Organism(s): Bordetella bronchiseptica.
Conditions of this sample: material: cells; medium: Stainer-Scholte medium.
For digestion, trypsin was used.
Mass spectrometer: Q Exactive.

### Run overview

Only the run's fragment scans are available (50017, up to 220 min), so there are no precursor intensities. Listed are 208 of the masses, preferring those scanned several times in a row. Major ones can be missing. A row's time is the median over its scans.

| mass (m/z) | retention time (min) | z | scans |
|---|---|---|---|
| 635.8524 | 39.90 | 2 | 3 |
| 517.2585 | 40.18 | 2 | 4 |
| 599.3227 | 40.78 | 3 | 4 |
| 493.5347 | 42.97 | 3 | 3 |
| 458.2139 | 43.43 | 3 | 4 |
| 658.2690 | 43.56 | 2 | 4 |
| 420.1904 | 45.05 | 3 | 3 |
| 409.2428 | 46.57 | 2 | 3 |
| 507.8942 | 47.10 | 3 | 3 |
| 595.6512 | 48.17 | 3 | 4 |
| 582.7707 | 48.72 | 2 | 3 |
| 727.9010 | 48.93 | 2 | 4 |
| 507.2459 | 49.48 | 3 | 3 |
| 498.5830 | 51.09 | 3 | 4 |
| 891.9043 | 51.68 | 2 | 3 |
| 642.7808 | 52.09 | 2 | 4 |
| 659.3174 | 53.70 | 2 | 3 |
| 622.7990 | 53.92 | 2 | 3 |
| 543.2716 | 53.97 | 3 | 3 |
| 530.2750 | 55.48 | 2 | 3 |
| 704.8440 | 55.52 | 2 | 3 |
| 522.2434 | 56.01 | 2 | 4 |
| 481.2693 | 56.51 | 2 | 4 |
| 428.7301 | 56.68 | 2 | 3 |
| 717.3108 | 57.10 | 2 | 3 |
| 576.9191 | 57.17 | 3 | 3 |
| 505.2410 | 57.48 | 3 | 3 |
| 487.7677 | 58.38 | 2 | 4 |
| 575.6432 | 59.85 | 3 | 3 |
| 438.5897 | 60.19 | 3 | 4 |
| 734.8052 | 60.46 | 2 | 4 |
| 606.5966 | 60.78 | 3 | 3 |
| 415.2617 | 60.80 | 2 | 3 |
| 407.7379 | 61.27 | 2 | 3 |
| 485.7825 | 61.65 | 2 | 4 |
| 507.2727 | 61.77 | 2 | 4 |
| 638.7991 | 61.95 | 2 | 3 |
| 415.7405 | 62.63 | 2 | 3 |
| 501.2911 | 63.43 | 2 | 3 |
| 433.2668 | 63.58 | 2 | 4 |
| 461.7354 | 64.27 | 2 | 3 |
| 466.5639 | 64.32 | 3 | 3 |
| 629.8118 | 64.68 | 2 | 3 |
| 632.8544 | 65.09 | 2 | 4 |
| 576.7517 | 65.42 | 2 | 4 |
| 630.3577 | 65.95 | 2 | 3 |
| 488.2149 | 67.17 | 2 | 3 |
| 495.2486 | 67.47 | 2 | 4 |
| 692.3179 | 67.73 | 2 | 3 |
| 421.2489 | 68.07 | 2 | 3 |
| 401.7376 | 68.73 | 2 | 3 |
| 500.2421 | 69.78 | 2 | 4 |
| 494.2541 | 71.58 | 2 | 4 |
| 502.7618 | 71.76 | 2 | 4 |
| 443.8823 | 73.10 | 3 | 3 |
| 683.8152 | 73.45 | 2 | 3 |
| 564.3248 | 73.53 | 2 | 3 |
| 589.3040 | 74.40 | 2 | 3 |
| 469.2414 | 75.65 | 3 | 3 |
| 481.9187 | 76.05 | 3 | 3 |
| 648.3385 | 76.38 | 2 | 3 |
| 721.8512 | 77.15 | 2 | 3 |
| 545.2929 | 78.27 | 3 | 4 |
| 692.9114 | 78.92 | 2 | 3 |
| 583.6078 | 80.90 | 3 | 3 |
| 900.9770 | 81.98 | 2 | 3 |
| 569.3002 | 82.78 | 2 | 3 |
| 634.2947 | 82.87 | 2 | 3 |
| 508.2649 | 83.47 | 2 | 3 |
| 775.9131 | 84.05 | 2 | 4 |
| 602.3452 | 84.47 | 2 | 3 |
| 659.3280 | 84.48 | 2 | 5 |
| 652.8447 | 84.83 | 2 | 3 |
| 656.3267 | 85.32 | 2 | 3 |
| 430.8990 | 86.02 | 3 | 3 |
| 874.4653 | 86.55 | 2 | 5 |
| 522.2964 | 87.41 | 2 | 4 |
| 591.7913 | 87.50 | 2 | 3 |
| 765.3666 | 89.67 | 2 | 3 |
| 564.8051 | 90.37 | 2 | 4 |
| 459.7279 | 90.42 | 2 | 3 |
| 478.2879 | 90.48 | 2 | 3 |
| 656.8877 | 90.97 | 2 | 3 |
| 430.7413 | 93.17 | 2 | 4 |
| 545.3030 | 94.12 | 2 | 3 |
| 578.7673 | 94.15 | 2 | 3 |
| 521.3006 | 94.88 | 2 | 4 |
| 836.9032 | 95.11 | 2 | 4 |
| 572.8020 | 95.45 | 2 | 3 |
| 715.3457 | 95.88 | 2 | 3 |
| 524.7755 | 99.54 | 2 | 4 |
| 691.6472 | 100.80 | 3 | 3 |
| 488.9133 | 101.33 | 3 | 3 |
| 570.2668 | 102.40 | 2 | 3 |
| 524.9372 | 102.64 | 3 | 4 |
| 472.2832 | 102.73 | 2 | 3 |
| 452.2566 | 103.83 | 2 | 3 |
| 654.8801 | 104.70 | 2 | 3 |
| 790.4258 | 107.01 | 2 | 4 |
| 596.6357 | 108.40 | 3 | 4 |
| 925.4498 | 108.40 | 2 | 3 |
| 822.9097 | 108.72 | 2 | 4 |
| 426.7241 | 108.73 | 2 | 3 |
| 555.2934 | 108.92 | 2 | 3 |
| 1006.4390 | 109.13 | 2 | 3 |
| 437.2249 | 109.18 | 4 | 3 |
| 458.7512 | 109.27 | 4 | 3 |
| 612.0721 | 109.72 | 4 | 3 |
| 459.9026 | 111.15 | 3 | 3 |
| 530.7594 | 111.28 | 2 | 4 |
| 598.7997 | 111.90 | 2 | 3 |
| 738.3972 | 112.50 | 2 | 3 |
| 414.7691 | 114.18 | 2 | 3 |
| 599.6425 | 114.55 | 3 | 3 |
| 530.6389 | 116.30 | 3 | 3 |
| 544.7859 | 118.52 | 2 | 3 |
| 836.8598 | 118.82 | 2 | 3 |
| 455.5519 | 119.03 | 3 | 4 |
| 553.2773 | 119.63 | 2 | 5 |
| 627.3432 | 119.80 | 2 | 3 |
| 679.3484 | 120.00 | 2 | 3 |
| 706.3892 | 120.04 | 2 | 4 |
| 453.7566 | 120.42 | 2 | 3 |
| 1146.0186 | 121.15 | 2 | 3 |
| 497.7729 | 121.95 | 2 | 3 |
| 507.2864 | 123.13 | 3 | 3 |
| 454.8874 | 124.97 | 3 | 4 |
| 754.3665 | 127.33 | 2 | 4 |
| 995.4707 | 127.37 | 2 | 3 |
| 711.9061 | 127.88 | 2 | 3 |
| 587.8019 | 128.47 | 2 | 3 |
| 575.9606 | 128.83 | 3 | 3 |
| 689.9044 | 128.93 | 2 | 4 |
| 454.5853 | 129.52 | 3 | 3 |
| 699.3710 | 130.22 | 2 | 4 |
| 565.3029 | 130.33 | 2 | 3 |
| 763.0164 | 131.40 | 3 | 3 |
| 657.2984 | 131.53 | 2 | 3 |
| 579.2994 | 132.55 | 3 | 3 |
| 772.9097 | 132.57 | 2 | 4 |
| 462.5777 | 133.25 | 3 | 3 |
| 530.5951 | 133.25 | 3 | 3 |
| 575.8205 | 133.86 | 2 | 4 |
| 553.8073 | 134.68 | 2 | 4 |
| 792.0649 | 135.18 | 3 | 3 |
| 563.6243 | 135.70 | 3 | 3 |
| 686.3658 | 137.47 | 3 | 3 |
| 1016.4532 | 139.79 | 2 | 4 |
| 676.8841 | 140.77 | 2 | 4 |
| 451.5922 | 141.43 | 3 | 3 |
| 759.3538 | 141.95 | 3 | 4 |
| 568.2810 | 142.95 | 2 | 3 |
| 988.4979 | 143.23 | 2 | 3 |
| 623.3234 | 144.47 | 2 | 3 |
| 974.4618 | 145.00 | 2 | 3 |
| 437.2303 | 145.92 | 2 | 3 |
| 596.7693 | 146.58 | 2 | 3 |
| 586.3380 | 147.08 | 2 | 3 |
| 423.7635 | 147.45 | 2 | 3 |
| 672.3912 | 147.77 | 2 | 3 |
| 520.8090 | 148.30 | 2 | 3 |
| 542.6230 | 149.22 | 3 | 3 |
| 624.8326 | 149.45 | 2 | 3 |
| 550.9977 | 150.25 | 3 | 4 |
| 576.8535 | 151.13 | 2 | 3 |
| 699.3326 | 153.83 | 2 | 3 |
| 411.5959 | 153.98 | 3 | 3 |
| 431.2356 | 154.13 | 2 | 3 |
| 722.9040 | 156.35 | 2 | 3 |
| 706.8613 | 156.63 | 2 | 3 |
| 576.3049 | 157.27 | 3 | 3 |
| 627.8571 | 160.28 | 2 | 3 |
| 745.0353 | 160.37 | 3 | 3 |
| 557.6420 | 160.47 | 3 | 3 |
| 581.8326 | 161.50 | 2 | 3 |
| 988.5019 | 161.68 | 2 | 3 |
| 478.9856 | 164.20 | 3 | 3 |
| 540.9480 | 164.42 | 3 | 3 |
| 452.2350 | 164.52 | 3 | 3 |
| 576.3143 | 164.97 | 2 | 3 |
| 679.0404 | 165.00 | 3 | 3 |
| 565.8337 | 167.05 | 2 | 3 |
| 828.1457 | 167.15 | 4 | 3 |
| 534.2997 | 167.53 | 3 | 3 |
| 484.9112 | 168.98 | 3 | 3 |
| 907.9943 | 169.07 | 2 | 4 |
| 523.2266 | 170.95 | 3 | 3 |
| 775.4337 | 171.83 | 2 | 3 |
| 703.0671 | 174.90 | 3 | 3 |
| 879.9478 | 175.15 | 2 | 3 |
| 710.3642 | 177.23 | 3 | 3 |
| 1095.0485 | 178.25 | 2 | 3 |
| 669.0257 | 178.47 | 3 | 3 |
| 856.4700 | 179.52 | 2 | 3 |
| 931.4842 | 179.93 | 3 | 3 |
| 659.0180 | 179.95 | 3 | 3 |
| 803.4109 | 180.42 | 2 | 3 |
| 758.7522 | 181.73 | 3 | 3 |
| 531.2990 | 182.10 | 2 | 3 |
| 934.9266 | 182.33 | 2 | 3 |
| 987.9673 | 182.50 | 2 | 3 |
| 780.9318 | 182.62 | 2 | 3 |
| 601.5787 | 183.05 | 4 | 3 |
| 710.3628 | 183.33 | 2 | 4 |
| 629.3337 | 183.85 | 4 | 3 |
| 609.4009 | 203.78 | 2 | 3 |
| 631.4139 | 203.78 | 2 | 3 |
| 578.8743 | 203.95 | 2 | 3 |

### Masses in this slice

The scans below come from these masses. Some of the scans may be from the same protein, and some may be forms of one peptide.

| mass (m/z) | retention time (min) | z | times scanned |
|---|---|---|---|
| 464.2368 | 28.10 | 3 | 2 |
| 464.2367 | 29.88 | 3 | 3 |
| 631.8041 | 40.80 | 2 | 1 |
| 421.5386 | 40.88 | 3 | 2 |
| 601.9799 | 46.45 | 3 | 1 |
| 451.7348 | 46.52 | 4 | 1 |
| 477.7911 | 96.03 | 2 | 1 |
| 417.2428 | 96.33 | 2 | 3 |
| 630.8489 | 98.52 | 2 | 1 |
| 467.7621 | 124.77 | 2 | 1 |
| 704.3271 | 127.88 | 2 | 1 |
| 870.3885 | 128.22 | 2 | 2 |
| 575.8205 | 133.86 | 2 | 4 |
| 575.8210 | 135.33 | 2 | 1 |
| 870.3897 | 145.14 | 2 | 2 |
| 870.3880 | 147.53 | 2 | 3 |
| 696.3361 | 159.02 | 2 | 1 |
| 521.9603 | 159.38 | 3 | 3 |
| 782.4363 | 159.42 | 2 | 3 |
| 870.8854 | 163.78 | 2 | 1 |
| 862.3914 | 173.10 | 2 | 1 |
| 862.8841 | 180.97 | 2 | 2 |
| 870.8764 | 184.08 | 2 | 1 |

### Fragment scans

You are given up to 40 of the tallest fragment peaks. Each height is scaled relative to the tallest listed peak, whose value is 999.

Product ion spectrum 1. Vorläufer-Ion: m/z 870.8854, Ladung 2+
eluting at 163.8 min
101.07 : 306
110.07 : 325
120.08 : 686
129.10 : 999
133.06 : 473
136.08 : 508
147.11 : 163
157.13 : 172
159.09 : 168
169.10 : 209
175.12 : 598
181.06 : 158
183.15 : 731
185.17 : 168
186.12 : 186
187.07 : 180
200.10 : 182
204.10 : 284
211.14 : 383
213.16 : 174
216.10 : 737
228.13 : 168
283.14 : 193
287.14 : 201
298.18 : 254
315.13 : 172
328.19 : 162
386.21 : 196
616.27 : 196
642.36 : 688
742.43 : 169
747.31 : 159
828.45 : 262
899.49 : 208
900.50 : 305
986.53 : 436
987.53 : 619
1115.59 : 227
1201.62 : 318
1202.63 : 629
Best candidate: N(+0.98)GKWEMVETM(+15.99)VSQAN [70%]; or anything else [30%]
Protein: ABC transport solute-binding protein (BB2025, A0A0H3LL49), if the peptide is right
Marked peaks: {"101.07": "Imm-Q", "133.06": "y1", "159.09": "Imm-W", "187.07": "y2-NH3", "204.10": "y2", "283.14": "b3-H2O", "315.13": "y3-NH3", "616.27": "b5", "747.31": "b6"}

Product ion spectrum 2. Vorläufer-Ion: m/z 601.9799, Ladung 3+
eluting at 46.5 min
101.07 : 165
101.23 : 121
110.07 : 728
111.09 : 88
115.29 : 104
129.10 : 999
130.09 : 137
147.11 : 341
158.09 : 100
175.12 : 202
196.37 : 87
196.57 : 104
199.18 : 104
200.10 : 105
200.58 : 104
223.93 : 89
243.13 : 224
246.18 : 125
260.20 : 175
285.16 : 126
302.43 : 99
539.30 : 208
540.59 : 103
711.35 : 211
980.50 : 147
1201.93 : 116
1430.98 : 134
Best candidate: KGATSEHIAYDAKGDLK [90%]
Protein: ABC transport solute-binding protein (BB2025, A0A0H3LL49)
Marked peaks: {"110.07": "Imm-H", "129.10": "y1-H2O", "130.09": "y1-NH3", "147.11": "y1", "260.20": "y2", "711.35": "b7", "980.50": "y9"}

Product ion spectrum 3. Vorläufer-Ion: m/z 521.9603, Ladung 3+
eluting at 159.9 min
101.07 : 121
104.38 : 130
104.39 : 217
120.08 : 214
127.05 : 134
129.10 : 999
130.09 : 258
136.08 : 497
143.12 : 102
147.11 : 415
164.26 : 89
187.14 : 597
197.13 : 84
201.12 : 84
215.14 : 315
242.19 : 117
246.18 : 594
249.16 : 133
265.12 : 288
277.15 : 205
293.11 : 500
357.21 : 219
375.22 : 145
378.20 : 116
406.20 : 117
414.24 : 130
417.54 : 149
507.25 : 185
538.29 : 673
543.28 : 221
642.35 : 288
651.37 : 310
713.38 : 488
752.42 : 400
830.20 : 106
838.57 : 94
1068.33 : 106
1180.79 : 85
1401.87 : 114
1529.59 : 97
Best candidate: GDLKEVAVTIYEVK [99%]
Protein: ABC transport solute-binding protein (BB2025, A0A0H3LL49)
Marked peaks: {"129.10": "y1-H2O", "130.09": "y1-NH3", "136.08": "Imm-Y", "147.11": "y1", "187.14": "int TI-CO", "197.13": "int TI-H2O", "201.12": "int VT", "215.14": "int TI", "242.19": "int LK", "246.18": "y2", "249.16": "int IY-CO", "265.12": "int YE-CO", "277.15": "int IY", "293.11": "int YE", "357.21": "y3-H2O", "375.22": "y3", "406.20": "int IYE", "414.24": "b4", "507.25": "int TIYE", "538.29": "y4", "543.28": "b5", "642.35": "b6", "651.37": "y5", "713.38": "b7", "752.42": "y6"}

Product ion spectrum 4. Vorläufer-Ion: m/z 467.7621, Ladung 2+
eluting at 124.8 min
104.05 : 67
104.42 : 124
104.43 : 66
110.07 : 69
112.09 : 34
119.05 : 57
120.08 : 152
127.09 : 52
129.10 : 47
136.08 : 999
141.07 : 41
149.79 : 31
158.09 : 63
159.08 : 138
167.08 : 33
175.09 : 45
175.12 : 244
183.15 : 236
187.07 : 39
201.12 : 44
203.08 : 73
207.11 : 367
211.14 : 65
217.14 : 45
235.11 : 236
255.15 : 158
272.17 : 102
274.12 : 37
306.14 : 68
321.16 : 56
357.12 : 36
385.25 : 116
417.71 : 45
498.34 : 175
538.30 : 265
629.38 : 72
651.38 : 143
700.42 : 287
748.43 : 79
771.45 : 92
Best candidate: YAAMILPR [99%]
Protein: Deoxyuridine 5'-triphosphate nucleotidohydrolase (dut, Q7WKE3)
Marked peaks: {"104.05": "Imm-M", "112.09": "Imm-R-NH3", "136.08": "Imm-Y", "158.09": "y1-NH3", "175.09": "int AM-CO", "175.12": "y1", "183.15": "int LP-CO", "203.08": "int AM", "207.11": "a2", "211.14": "int LP", "235.11": "b2", "255.15": "y2-NH3", "272.17": "y2", "274.12": "int AAM", "306.14": "b3", "385.25": "y3", "498.34": "y4", "629.38": "y5", "700.42": "y6", "771.45": "y7"}

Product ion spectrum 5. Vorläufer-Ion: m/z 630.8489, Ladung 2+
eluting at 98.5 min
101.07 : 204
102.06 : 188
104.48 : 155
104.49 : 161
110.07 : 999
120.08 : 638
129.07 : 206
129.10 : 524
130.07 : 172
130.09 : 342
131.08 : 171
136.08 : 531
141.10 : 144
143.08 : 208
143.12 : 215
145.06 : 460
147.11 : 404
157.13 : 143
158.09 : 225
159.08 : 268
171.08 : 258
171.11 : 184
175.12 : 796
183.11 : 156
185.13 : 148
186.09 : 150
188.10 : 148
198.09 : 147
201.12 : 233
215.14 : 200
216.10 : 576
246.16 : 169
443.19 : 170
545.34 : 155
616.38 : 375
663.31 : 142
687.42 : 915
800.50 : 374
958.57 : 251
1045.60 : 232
Best candidate: SGASGTIAATVVAR [99%]
Protein: Tripartite tricarboxylate transporter family receptor (L490_4620, A0ABR4RKQ6)
Marked peaks: {"101.07": "int GA-CO", "129.07": "int GA", "131.08": "int AS-CO", "143.08": "int AA", "143.12": "int VA-CO", "145.06": "b2", "157.13": "int IA-CO", "158.09": "y1-NH3", "159.08": "int AS", "171.11": "int VA", "175.12": "y1", "183.11": "int TV-H2O", "185.13": "int IA", "188.10": "a3", "198.09": "b3-H2O", "201.12": "int TV", "215.14": "int TI", "216.10": "b3", "246.16": "y2", "443.19": "b6-H2O", "545.34": "y5", "616.38": "y6", "687.42": "y7", "800.50": "y8", "958.57": "y10", "1045.60": "y11"}

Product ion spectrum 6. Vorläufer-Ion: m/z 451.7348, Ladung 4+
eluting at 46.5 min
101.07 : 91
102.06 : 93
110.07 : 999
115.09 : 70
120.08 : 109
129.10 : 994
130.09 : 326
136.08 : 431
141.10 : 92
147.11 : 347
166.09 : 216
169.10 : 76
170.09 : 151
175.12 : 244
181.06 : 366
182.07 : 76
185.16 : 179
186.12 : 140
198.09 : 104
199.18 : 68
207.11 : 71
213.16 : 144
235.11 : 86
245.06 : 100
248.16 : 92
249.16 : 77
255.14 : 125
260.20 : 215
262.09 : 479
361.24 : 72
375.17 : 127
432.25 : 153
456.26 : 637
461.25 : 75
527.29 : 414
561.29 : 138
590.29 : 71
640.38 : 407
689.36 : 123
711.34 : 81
Same neutral mass as scan 2, in a different charge state and at about the same time. Recurring here: scan 2's b7, y1 and y2.
Best candidate: KGATSEHIAYDAKGDLK [90%]
Protein: ABC transport solute-binding protein (BB2025, A0A0H3LL49)
Marked peaks: {"102.06": "Imm-E", "110.07": "Imm-H", "120.08": "b3-H2O++", "129.10": "y1-H2O", "130.09": "y1-NH3", "136.08": "Imm-Y", "147.11": "y1", "169.10": "b2-NH3", "186.12": "b2", "260.20": "y2", "711.34": "b7"}

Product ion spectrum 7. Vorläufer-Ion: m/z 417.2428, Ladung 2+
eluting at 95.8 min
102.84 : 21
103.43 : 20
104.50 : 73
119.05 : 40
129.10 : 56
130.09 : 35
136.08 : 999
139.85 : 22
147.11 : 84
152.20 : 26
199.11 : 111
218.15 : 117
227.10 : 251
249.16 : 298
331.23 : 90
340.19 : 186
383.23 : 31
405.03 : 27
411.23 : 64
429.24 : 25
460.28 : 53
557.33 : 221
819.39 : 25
Best candidate: YLPELAK [99%]
Protein: ABC transport solute-binding protein (BB2025, A0A0H3LL49)
Marked peaks: {"129.10": "y1-H2O", "130.09": "y1-NH3", "136.08": "Imm-Y", "147.11": "y1", "199.11": "int PE-CO", "218.15": "y2", "227.10": "int PE", "249.16": "a2", "331.23": "y3", "340.19": "int LPE", "411.23": "int PELA", "460.28": "y4", "557.33": "y5"}

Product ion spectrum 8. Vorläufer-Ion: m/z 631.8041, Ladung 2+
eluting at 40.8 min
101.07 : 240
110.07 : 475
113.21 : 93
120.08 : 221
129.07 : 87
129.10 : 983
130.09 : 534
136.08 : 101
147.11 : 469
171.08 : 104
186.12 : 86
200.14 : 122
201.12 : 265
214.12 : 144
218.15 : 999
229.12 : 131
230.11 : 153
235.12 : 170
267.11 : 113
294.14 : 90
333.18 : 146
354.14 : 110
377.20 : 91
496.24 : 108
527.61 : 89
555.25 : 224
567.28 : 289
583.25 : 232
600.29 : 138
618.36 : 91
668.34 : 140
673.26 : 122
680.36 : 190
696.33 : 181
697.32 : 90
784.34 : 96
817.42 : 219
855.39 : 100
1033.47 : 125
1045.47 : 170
Best candidate: GATSEHIAYDAK [99%]
Protein: ABC transport solute-binding protein (BB2025, A0A0H3LL49)
Marked peaks: {"101.07": "a2", "110.07": "Imm-H", "129.07": "b2", "129.10": "y1-H2O", "130.09": "y1-NH3", "136.08": "Imm-Y", "147.11": "y1", "200.14": "y2-H2O", "201.12": "y2-NH3", "218.15": "y2", "230.11": "b3", "267.11": "int EH", "333.18": "y3", "354.14": "int SEH", "496.24": "y4", "555.25": "a6", "567.28": "y5", "583.25": "b6", "668.34": "a7", "680.36": "y6", "696.33": "b7", "817.42": "y7", "1045.47": "b10"}

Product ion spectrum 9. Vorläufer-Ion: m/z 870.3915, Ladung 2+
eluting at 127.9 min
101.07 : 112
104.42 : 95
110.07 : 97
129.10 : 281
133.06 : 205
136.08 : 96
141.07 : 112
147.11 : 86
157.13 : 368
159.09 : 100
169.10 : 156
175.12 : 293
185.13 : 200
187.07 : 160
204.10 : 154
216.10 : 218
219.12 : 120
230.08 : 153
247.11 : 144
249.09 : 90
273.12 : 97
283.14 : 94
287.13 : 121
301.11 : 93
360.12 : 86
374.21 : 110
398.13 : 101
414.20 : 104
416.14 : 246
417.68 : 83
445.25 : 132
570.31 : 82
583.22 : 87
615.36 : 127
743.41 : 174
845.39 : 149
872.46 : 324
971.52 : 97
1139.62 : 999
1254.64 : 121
Best candidate: NGKWEMVETM(+15.99)VSQAN [55%]; or anything else [45%]
Protein: ABC transport solute-binding protein (BB2025, A0A0H3LL49), if the peptide is right
Marked peaks: {"101.07": "Imm-Q", "133.06": "y1", "159.09": "Imm-W", "187.07": "y2-NH3", "204.10": "y2", "283.14": "b3-NH3", "414.20": "b7-H2O++", "845.39": "b7"}

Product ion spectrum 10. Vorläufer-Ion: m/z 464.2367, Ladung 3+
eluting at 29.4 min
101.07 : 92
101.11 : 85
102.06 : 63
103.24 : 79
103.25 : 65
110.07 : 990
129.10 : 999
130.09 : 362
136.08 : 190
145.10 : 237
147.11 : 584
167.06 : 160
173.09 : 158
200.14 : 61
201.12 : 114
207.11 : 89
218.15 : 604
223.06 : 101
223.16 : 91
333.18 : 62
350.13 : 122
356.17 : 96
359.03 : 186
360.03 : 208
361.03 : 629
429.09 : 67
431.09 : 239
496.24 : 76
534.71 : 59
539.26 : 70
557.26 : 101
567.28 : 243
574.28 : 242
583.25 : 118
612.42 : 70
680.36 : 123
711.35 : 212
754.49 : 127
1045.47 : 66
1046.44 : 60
Relative to scan 8, the neutral mass is about 128.09 Da heavier. Shared peaks include that scan's y1, y2, y3, y4, y5 and y6. Moved by the same mass: scan 8's b6 to 711.35 (b7 here).
Best candidate: KGATSEHIAYDAK [99%]
Protein: ABC transport solute-binding protein (BB2025, A0A0H3LL49)
Marked peaks: {"101.11": "a1", "102.06": "Imm-E", "110.07": "Imm-H", "129.10": "y1-H2O", "130.09": "y1-NH3", "136.08": "Imm-Y", "145.10": "int AT-CO", "147.11": "y1", "173.09": "int AT", "200.14": "y2-H2O", "201.12": "y2-NH3", "218.15": "y2", "333.18": "y3", "350.13": "int AYD", "356.17": "b7++", "496.24": "y4", "557.26": "b6-NH3", "567.28": "y5", "574.28": "b6", "680.36": "y6", "711.35": "b7"}

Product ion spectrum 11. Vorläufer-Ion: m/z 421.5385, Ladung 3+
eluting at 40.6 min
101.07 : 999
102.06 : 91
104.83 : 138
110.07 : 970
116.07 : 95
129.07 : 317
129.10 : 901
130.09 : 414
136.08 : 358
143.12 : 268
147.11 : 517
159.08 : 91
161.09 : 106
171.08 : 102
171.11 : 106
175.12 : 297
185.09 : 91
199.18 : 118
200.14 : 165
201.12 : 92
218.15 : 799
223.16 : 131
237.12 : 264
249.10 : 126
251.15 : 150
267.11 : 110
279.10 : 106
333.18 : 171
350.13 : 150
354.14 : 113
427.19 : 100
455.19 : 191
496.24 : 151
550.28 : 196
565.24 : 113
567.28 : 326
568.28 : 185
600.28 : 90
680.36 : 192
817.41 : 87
Same neutral mass as scan 8, in a different charge state and at about the same time. Shared peaks include scan 8's b2, y1, y2, y3, y4, y5, y6 and y7.
Best candidate: GATSEHIAYDAK [99%]
Protein: ABC transport solute-binding protein (BB2025, A0A0H3LL49)
Marked peaks: {"101.07": "a2", "102.06": "Imm-E", "110.07": "Imm-H", "129.07": "b2", "129.10": "y1-H2O", "130.09": "y1-NH3", "136.08": "Imm-Y", "147.11": "y1", "200.14": "y2-H2O", "201.12": "y2-NH3", "218.15": "y2", "223.16": "int HI-CO", "249.10": "int EH-H2O", "251.15": "int HI", "267.11": "int EH", "279.10": "int YD", "333.18": "y3", "350.13": "int AYD", "354.14": "int SEH", "455.19": "int TSEH", "496.24": "y4", "565.24": "b6-H2O", "567.28": "y5", "680.36": "y6", "817.41": "y7"}

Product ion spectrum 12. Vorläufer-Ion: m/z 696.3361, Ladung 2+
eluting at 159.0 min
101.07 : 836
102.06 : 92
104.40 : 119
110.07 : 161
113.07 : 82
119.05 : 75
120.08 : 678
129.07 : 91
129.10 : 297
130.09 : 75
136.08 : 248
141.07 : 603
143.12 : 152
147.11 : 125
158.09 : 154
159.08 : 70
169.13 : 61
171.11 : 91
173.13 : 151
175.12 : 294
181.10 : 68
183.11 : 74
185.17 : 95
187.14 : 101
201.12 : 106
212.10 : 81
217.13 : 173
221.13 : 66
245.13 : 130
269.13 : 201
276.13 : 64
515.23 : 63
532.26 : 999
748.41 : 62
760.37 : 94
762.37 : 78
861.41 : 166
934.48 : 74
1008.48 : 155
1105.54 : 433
Best candidate: GTQPFTLDPMER [99%]
Protein: Deoxyuridine 5'-triphosphate nucleotidohydrolase (dut, Q7WKE3)
Marked peaks: {"101.07": "Imm-Q", "102.06": "Imm-E", "120.08": "Imm-F", "141.07": "b2-H2O", "158.09": "y1-NH3", "159.08": "b2", "175.12": "y1", "217.13": "int PF-CO", "245.13": "int PF", "269.13": "b3-H2O", "515.23": "y4-NH3", "532.26": "y4", "760.37": "y6", "861.41": "y7", "1008.48": "y8", "1105.54": "y9"}

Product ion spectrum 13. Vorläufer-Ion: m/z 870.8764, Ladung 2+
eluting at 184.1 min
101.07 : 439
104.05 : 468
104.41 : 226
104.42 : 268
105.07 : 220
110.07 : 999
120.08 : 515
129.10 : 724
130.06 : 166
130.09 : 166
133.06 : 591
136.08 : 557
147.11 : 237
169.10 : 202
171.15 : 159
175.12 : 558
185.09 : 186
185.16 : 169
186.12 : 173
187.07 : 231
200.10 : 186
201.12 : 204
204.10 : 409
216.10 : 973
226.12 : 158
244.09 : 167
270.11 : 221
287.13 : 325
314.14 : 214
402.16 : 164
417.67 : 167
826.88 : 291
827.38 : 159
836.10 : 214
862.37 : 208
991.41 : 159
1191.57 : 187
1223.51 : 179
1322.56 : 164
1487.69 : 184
Best candidate: N(+0.98)GKWEM(+15.99)VETMVSQAN [80%]; or anything else [20%]
Protein: ABC transport solute-binding protein (BB2025, A0A0H3LL49), if the peptide is right
Marked peaks: {"101.07": "Imm-Q", "104.05": "Imm-M", "133.06": "y1", "187.07": "y2-NH3", "204.10": "y2", "287.13": "int SQA", "314.14": "y3-H2O", "402.16": "y4-NH3", "862.37": "b7", "991.41": "b8", "1223.51": "b10", "1322.56": "b11"}

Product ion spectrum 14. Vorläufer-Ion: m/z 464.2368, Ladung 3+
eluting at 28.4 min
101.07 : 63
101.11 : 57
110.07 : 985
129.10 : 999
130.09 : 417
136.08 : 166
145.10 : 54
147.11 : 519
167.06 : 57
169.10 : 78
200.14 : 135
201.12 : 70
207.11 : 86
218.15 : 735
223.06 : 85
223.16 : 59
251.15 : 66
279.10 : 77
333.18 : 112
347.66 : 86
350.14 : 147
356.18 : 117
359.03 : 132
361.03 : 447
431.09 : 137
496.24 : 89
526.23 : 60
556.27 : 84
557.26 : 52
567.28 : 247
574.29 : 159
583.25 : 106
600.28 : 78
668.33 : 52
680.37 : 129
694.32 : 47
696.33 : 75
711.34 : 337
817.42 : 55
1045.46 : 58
The same precursor as scan 10. Shared peaks include scan 10's b7, b7++, y1, y2, y3, y4, y5 and y6.
Best candidate: KGATSEHIAYDAK [99%]
Protein: ABC transport solute-binding protein (BB2025, A0A0H3LL49)
Marked peaks: {"101.11": "a1", "110.07": "Imm-H", "129.10": "y1-H2O", "130.09": "y1-NH3", "136.08": "Imm-Y", "147.11": "y1", "169.10": "b2-NH3", "200.14": "y2-H2O", "201.12": "y2-NH3", "218.15": "y2", "223.16": "int HI-CO", "251.15": "int HI", "279.10": "int YD", "333.18": "y3", "347.66": "b7-NH3++", "350.14": "int AYD", "356.18": "b7++", "496.24": "y4", "556.27": "b6-H2O", "557.26": "b6-NH3", "567.28": "y5", "574.29": "b6", "680.37": "y6", "694.32": "b7-NH3", "711.34": "b7", "817.42": "y7"}

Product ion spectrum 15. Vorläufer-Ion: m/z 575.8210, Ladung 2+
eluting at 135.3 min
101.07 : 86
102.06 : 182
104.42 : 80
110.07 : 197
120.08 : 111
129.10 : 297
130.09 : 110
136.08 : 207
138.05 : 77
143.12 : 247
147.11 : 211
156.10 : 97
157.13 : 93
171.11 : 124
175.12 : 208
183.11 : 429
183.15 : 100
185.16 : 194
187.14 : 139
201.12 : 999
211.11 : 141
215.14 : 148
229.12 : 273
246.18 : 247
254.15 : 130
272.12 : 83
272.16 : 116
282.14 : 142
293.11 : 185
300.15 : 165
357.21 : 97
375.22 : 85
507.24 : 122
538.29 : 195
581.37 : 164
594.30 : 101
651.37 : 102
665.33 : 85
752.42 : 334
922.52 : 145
Relative to scan 3, the neutral mass is about 413.23 Da lighter. Shared peaks include scan 3's y1, y2, y3, y4, y5 and y6. Shifted by that mass: scan 3's b6 to 229.12 (b2 here), b7 to 300.15 (b3 here).
Best candidate: EVAVTIYEVK [99%]
Protein: ABC transport solute-binding protein (BB2025, A0A0H3LL49)
Marked peaks: {"102.06": "a1", "129.10": "y1-H2O", "130.09": "y1-NH3", "136.08": "Imm-Y", "143.12": "int VA-CO", "147.11": "y1", "171.11": "int VA", "187.14": "int TI-CO", "201.12": "a2", "211.11": "b2-H2O", "215.14": "int TI", "229.12": "b2", "246.18": "y2", "272.16": "a3", "282.14": "b3-H2O", "293.11": "int YE", "300.15": "b3", "357.21": "y3-H2O", "375.22": "y3", "507.24": "int TIYE", "538.29": "y4", "651.37": "y5", "752.42": "y6", "922.52": "y8"}

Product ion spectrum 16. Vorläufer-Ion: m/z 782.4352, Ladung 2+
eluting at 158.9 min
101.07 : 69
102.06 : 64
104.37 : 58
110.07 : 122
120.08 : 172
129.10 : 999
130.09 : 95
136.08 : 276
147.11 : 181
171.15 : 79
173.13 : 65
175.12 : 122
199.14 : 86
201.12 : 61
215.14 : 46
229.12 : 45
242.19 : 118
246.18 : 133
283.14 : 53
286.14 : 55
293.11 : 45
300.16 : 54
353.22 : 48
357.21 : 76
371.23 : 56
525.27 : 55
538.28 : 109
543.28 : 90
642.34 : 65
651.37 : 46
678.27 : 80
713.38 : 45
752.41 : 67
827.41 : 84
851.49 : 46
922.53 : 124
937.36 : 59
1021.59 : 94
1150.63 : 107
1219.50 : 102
The same neutral mass as scan 3, at another charge. Shared peaks include scan 3's b5, b6, b7, y1, y2, y4, y5 and y6.
Best candidate: GDLKEVAVTIYEVK [99%]
Protein: ABC transport solute-binding protein (BB2025, A0A0H3LL49)
Marked peaks: {"102.06": "Imm-E", "129.10": "y1-H2O", "130.09": "y1-NH3", "136.08": "Imm-Y", "147.11": "y1", "246.18": "y2", "286.14": "b3", "300.16": "int EVA", "353.22": "int LKE-H2O", "357.21": "y3-H2O", "371.23": "int LKE", "525.27": "b5-H2O", "538.28": "y4", "543.28": "b5", "642.34": "b6", "651.37": "y5", "713.38": "b7", "752.41": "y6", "851.49": "y7", "922.53": "y8", "1021.59": "y9", "1150.63": "y10"}

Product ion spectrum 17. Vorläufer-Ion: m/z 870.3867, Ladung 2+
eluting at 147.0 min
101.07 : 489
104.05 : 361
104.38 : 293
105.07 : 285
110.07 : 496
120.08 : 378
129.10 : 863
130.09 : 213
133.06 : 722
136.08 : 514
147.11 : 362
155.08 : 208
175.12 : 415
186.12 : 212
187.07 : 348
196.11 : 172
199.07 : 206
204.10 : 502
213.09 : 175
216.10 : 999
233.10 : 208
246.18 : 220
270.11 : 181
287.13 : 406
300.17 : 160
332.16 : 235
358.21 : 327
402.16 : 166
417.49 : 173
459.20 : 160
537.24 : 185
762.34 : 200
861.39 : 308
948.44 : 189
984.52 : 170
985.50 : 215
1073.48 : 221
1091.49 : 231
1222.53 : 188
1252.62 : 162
Best candidate: NGKWEM(+15.99)VETMVSQAN [99%]
Protein: ABC transport solute-binding protein (BB2025, A0A0H3LL49)
Marked peaks: {"101.07": "Imm-Q", "104.05": "Imm-M", "133.06": "y1", "187.07": "y2-NH3", "204.10": "y2", "287.13": "int SQA", "300.17": "b3", "332.16": "y3", "402.16": "y4-NH3", "537.24": "b9-H2O++", "762.34": "b6", "861.39": "b7", "1073.48": "b9-H2O", "1091.49": "b9", "1222.53": "b10"}

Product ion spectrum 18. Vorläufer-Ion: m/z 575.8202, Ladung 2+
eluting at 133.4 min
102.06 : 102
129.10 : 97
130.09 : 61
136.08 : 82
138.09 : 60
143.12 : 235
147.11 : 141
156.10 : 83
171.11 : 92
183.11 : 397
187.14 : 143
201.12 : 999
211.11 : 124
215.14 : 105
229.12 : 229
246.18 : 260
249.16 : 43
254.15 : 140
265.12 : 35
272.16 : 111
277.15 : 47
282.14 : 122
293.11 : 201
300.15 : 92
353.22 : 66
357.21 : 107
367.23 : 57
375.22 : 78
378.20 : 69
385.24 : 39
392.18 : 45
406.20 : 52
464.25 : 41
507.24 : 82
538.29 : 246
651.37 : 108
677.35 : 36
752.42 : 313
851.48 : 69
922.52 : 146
The same precursor as scan 15, but 2 min earlier. Shared peaks include that scan's b3, y1, y2, y3, y4, y5, y6 and y8.
Best candidate: EVAVTIYEVK [99%]
Protein: ABC transport solute-binding protein (BB2025, A0A0H3LL49)
Marked peaks: {"102.06": "a1", "129.10": "y1-H2O", "130.09": "y1-NH3", "136.08": "Imm-Y", "143.12": "int VA-CO", "147.11": "y1", "171.11": "int VA", "187.14": "int TI-CO", "201.12": "a2", "211.11": "b2-H2O", "215.14": "int TI", "229.12": "b2", "246.18": "y2", "249.16": "int IY-CO", "265.12": "int YE-CO", "272.16": "a3", "277.15": "int IY", "282.14": "b3-H2O", "293.11": "int YE", "300.15": "b3", "357.21": "y3-H2O", "375.22": "y3", "378.20": "int TIY", "385.24": "int AVTI", "392.18": "int YEV", "406.20": "int IYE", "507.24": "int TIYE", "538.29": "y4", "651.37": "y5", "752.42": "y6", "851.48": "y7", "922.52": "y8"}

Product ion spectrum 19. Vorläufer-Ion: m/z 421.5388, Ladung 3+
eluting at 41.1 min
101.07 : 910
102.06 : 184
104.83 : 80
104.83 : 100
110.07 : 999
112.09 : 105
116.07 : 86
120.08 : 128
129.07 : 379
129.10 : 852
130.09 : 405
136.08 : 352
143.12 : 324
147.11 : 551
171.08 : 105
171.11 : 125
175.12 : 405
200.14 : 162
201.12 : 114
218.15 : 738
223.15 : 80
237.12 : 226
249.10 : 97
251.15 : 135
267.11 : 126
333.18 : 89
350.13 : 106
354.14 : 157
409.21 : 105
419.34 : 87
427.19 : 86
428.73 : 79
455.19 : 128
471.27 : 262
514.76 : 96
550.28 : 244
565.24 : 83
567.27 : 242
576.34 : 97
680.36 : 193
Same precursor as scan 11. Shared peaks include scan 11's b2, y1, y2, y3, y5 and y6.
Best candidate: GATSEHIAYDAK [99%]
Protein: ABC transport solute-binding protein (BB2025, A0A0H3LL49)
Marked peaks: {"101.07": "a2", "102.06": "Imm-E", "110.07": "Imm-H", "129.07": "b2", "129.10": "y1-H2O", "130.09": "y1-NH3", "136.08": "Imm-Y", "147.11": "y1", "200.14": "y2-H2O", "201.12": "y2-NH3", "218.15": "y2", "223.15": "int HI-CO", "249.10": "int EH-H2O", "251.15": "int HI", "267.11": "int EH", "333.18": "y3", "350.13": "int AYD", "354.14": "int SEH", "409.21": "y7++", "455.19": "int TSEH", "565.24": "b6-H2O", "567.27": "y5", "680.36": "y6"}

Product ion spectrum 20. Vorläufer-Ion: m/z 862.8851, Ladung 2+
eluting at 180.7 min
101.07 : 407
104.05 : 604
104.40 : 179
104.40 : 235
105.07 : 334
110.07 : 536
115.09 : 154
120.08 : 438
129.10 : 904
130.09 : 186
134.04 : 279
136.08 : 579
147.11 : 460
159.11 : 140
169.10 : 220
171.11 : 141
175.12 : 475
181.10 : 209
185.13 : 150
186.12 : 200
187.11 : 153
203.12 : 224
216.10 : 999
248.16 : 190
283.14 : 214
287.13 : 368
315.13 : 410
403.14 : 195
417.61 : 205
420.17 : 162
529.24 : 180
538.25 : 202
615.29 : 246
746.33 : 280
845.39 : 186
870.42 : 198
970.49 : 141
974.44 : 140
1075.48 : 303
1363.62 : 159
Best candidate: NGKWEMVETMVSQAN(+0.98) [85%]; or NGKWEMVETMVSQ(+0.98)AN [10%]
The doubt is over which residue is modified.
Protein: ABC transport solute-binding protein (BB2025, A0A0H3LL49)
Marked peaks, taking the likeliest candidate: {"101.07": "Imm-Q", "104.05": "Imm-M", "134.04": "y1", "283.14": "b3-NH3", "287.13": "int SQA", "315.13": "y3-H2O", "403.14": "y4-NH3", "420.17": "y4", "529.24": "b9-H2O++", "538.25": "b9++", "615.29": "b5", "746.33": "b6", "845.39": "b7", "974.44": "b8", "1075.48": "b9"}

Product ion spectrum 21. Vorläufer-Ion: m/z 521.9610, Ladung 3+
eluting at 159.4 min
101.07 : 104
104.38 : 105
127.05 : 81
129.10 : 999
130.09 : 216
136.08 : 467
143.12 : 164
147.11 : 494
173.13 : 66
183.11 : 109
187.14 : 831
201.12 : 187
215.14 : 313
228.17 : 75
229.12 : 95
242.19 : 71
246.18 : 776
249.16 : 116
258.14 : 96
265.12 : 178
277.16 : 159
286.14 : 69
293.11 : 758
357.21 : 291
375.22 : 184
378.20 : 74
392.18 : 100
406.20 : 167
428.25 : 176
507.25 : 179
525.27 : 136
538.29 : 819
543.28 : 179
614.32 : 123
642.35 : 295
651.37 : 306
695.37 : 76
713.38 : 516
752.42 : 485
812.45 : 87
Same precursor as scan 3. The peaks in common include scan 3's b6, b7, y1, y2, y3, y4, y5 and y6.
Best candidate: GDLKEVAVTIYEVK [99%]
Protein: ABC transport solute-binding protein (BB2025, A0A0H3LL49)
Marked peaks: {"129.10": "y1-H2O", "130.09": "y1-NH3", "136.08": "Imm-Y", "147.11": "y1", "173.13": "int VT-CO", "183.11": "int VT-H2O", "187.14": "int TI-CO", "201.12": "int VT", "215.14": "int TI", "228.17": "y2-H2O", "229.12": "int DL", "242.19": "int LK", "246.18": "y2", "249.16": "int IY-CO", "258.14": "a3", "265.12": "int YE-CO", "277.16": "int IY", "286.14": "b3", "293.11": "int YE", "357.21": "y3-H2O", "375.22": "y3", "378.20": "int TIY", "392.18": "int YEV", "406.20": "int IYE", "428.25": "int KEVA", "507.25": "int TIYE", "525.27": "b5-H2O", "538.29": "y4", "543.28": "b5", "642.35": "b6", "651.37": "y5", "695.37": "b7-H2O", "713.38": "b7", "752.42": "y6", "812.45": "b8"}

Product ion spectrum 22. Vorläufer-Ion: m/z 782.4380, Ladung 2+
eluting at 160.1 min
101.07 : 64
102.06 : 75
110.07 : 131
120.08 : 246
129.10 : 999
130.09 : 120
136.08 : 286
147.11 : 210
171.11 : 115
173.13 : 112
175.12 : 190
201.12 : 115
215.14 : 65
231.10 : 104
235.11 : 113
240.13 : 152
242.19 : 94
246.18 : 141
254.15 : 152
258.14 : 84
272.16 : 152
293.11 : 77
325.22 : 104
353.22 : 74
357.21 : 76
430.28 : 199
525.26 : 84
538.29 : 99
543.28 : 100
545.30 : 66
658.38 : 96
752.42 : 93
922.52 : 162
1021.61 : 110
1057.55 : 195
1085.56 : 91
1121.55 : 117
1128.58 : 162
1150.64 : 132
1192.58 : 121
Same neutral mass as scan 21, in a different charge state. The peaks in common include that scan's b5, y1, y2, y4 and y6.
Best candidate: GDLKEVAVTIYEVK [99%]
Protein: ABC transport solute-binding protein (BB2025, A0A0H3LL49)
Marked peaks: {"102.06": "Imm-E", "129.10": "y1-H2O", "130.09": "y1-NH3", "136.08": "Imm-Y", "147.11": "y1", "246.18": "y2", "258.14": "a3", "357.21": "y3-H2O", "525.26": "b5-H2O", "538.29": "y4", "543.28": "b5", "752.42": "y6", "922.52": "y8", "1150.64": "y10"}
Looks chimeric with: IGTVAGC(+57.02)M(+15.99)VLDGVVR/2 at m/z 781.91, with b2 171.11, y1 175.12, b3 272.16, y4 430.28, y5 545.30, y6 658.38, y11 1192.58

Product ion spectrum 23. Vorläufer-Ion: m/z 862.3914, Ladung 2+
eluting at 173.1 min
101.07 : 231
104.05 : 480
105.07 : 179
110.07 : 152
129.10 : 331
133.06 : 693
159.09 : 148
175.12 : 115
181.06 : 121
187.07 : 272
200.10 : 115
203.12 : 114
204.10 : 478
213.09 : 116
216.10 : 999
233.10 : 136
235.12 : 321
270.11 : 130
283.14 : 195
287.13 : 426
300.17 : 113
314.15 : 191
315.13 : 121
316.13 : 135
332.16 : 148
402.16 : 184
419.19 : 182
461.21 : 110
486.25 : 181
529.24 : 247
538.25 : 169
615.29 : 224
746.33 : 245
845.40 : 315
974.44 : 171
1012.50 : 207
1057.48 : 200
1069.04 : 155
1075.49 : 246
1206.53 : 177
Against scan 20, this peptide measures about 0.99 Da lighter. Shared peaks include scan 20's b5, b6, b7, b8, b9 and b9++. Moved by the same mass: that scan's y1 to 133.06, y4 to 419.19.
Best candidate: NGKWEMVETMVSQAN [99%]
Protein: ABC transport solute-binding protein (BB2025, A0A0H3LL49)
Marked peaks: {"101.07": "Imm-Q", "104.05": "Imm-M", "133.06": "y1", "159.09": "Imm-W", "187.07": "y2-NH3", "200.10": "int QA", "204.10": "y2", "216.10": "int SQ", "233.10": "int TM", "283.14": "b3-NH3", "287.13": "int SQA", "300.17": "b3", "314.15": "y3-H2O", "315.13": "y3-NH3", "316.13": "int WE", "332.16": "y3", "402.16": "y4-NH3", "419.19": "y4", "461.21": "int MVET", "486.25": "b4", "529.24": "b9-H2O++", "538.25": "b9++", "615.29": "b5", "746.33": "b6", "845.40": "b7", "974.44": "b8", "1057.48": "b9-H2O", "1075.49": "b9", "1206.53": "b10"}

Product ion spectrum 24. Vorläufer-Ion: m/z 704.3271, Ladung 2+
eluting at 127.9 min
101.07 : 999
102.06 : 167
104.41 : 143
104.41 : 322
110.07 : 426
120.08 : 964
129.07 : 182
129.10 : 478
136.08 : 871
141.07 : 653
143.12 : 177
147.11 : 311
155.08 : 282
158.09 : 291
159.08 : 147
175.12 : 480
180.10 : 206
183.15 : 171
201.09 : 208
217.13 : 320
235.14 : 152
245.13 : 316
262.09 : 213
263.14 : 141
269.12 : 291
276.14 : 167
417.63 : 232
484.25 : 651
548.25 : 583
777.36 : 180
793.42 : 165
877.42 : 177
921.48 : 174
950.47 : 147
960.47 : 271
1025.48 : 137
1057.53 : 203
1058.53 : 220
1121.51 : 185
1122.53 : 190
Compared with scan 12, the neutral mass is about 15.98 Da heavier. Recurring here: scan 12's b2 and y1. Moved by the same mass: that scan's y4 to 548.25, y9 to 1121.51.
Best candidate: GTQPFTLDPM(+15.99)ER [90%]
Protein: Deoxyuridine 5'-triphosphate nucleotidohydrolase (dut, Q7WKE3)
Marked peaks: {"101.07": "Imm-Q", "102.06": "Imm-E", "120.08": "Imm-F", "141.07": "b2-H2O", "158.09": "y1-NH3", "159.08": "b2", "175.12": "y1", "269.12": "b3-H2O", "484.25": "y4-CH4SO", "548.25": "y4", "877.42": "y7", "960.47": "y8-CH4SO", "1057.53": "y9-CH4SO", "1058.53": "y9-CH4SO M+1", "1121.51": "y9"}

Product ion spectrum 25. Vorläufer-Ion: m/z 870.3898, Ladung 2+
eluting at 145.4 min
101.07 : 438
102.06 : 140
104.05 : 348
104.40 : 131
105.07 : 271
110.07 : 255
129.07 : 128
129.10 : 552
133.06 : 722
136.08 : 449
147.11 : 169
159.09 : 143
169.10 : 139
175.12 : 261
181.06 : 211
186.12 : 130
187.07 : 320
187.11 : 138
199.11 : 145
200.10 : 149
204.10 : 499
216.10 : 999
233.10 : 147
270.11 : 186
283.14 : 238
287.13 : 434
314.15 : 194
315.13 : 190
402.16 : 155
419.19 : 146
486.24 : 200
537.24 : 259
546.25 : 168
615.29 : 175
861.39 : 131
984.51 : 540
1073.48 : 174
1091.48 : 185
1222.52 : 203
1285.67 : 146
Same precursor as scan 17, but 2 min earlier. The peaks in common include scan 17's b7, b9, b10, y1 and y2.
Best candidate: NGKWEM(+15.99)VETMVSQAN [99%]
Protein: ABC transport solute-binding protein (BB2025, A0A0H3LL49)
Marked peaks: {"101.07": "Imm-Q", "102.06": "Imm-E", "104.05": "Imm-M", "133.06": "y1", "159.09": "Imm-W", "169.10": "int VS-H2O", "186.12": "int GK", "187.07": "y2-NH3", "187.11": "int VS", "200.10": "int QA", "204.10": "y2", "216.10": "int SQ", "233.10": "int TM", "283.14": "b3-NH3", "287.13": "int SQA", "314.15": "y3-H2O", "315.13": "y3-NH3", "402.16": "y4-NH3", "419.19": "y4", "486.24": "b4", "537.24": "b9-H2O++", "546.25": "b9++", "615.29": "b5", "861.39": "b7", "1073.48": "b9-H2O", "1091.48": "b9", "1222.52": "b10"}

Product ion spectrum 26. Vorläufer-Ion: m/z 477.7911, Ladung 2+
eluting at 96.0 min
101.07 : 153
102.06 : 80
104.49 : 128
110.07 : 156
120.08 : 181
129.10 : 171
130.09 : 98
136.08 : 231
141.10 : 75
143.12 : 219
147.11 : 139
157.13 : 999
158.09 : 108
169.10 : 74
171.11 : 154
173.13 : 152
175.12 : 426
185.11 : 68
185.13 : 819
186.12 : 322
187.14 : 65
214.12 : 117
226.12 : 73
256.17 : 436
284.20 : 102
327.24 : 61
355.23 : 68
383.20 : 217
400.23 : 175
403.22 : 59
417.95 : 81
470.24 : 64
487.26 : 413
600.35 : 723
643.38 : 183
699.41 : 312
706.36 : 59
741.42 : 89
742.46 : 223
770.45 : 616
Best candidate: ALAVLSPQR [99%]
Protein: Tripartite tricarboxylate transporter family receptor (L490_4620, A0ABR4RKQ6)
Marked peaks: {"101.07": "Imm-Q", "143.12": "int AV-CO", "157.13": "a2", "158.09": "y1-NH3", "171.11": "int AV", "175.12": "y1", "185.13": "b2", "226.12": "int PQ", "256.17": "b3", "284.20": "int LAV", "327.24": "a4", "355.23": "b4", "383.20": "y3-NH3", "400.23": "y3", "470.24": "y4-NH3", "487.26": "y4", "600.35": "y5", "699.41": "y6", "770.45": "y7"}

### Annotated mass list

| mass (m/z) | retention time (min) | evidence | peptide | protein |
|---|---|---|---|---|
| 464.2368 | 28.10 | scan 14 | KGATSEHIAYDAK | ABC transport solute-binding protein (A0A0H3LL49) |
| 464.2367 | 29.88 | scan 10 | KGATSEHIAYDAK | ABC transport solute-binding protein (A0A0H3LL49) |
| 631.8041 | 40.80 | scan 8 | GATSEHIAYDAK | ABC transport solute-binding protein (A0A0H3LL49) |
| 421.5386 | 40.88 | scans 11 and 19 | GATSEHIAYDAK | ABC transport solute-binding protein (A0A0H3LL49) |
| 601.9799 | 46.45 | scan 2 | KGATSEHIAYDAKGDLK | ABC transport solute-binding protein (A0A0H3LL49) |
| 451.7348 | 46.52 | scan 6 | KGATSEHIAYDAKGDLK | ABC transport solute-binding protein (A0A0H3LL49) |
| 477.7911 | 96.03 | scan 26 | ALAVLSPQR | Tripartite tricarboxylate transporter family receptor (A0ABR4RKQ6) |
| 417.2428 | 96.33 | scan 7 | YLPELAK | ABC transport solute-binding protein (A0A0H3LL49) |
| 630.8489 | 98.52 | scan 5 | SGASGTIAATVVAR | Tripartite tricarboxylate transporter family receptor (A0ABR4RKQ6) |
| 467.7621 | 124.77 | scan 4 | YAAMILPR | dut |
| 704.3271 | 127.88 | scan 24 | GTQPFTLDPM(+15.99)ER | dut |
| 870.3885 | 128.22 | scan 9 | NGKWEMVETM(+15.99)VSQAN (uncertain) | ABC transport solute-binding protein (A0A0H3LL49), if the peptide is right |
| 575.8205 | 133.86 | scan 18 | EVAVTIYEVK | ABC transport solute-binding protein (A0A0H3LL49) |
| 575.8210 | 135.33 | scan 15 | EVAVTIYEVK | ABC transport solute-binding protein (A0A0H3LL49) |
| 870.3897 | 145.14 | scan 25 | NGKWEM(+15.99)VETMVSQAN | ABC transport solute-binding protein (A0A0H3LL49) |
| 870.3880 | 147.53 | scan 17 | NGKWEM(+15.99)VETMVSQAN | ABC transport solute-binding protein (A0A0H3LL49) |
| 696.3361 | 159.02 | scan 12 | GTQPFTLDPMER | dut |
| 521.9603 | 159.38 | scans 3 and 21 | GDLKEVAVTIYEVK | ABC transport solute-binding protein (A0A0H3LL49) |
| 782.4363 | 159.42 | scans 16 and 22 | GDLKEVAVTIYEVK | ABC transport solute-binding protein (A0A0H3LL49) |
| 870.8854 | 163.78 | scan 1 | N(+0.98)GKWEMVETM(+15.99)VSQAN (uncertain) | ABC transport solute-binding protein (A0A0H3LL49), if the peptide is right |
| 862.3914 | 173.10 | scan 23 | NGKWEMVETMVSQAN | ABC transport solute-binding protein (A0A0H3LL49) |
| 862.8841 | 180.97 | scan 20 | NGKWEMVETMVSQAN(+0.98) (site uncertain) | ABC transport solute-binding protein (A0A0H3LL49) |
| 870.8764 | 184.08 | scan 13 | N(+0.98)GKWEM(+15.99)VETMVSQAN (uncertain) | ABC transport solute-binding protein (A0A0H3LL49), if the peptide is right |

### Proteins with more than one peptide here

- Scans 2, 3, 6, 7, 8, 10, 11, 14, 15, 16, 17, 18, 19, 20, 21, 22, 23 and 25: 7 peptides of ABC transport solute-binding protein (BB2025, A0A0H3LL49). These scans cover residues 330-336 and 340-381 of its 381 residues. Scans 1, 9 and 13 may belong here too.
- Scans 4, 12 and 24: 2 peptides of Deoxyuridine 5'-triphosphate nucleotidohydrolase (dut, Q7WKE3). These scans cover residues 61-68 and 102-113 of its 149 residues.
- Scans 5 and 26: 2 peptides of Tripartite tricarboxylate transporter family receptor (L490_4620, A0ABR4RKQ6). These scans cover residues 83-96 and 235-243 of its 339 residues.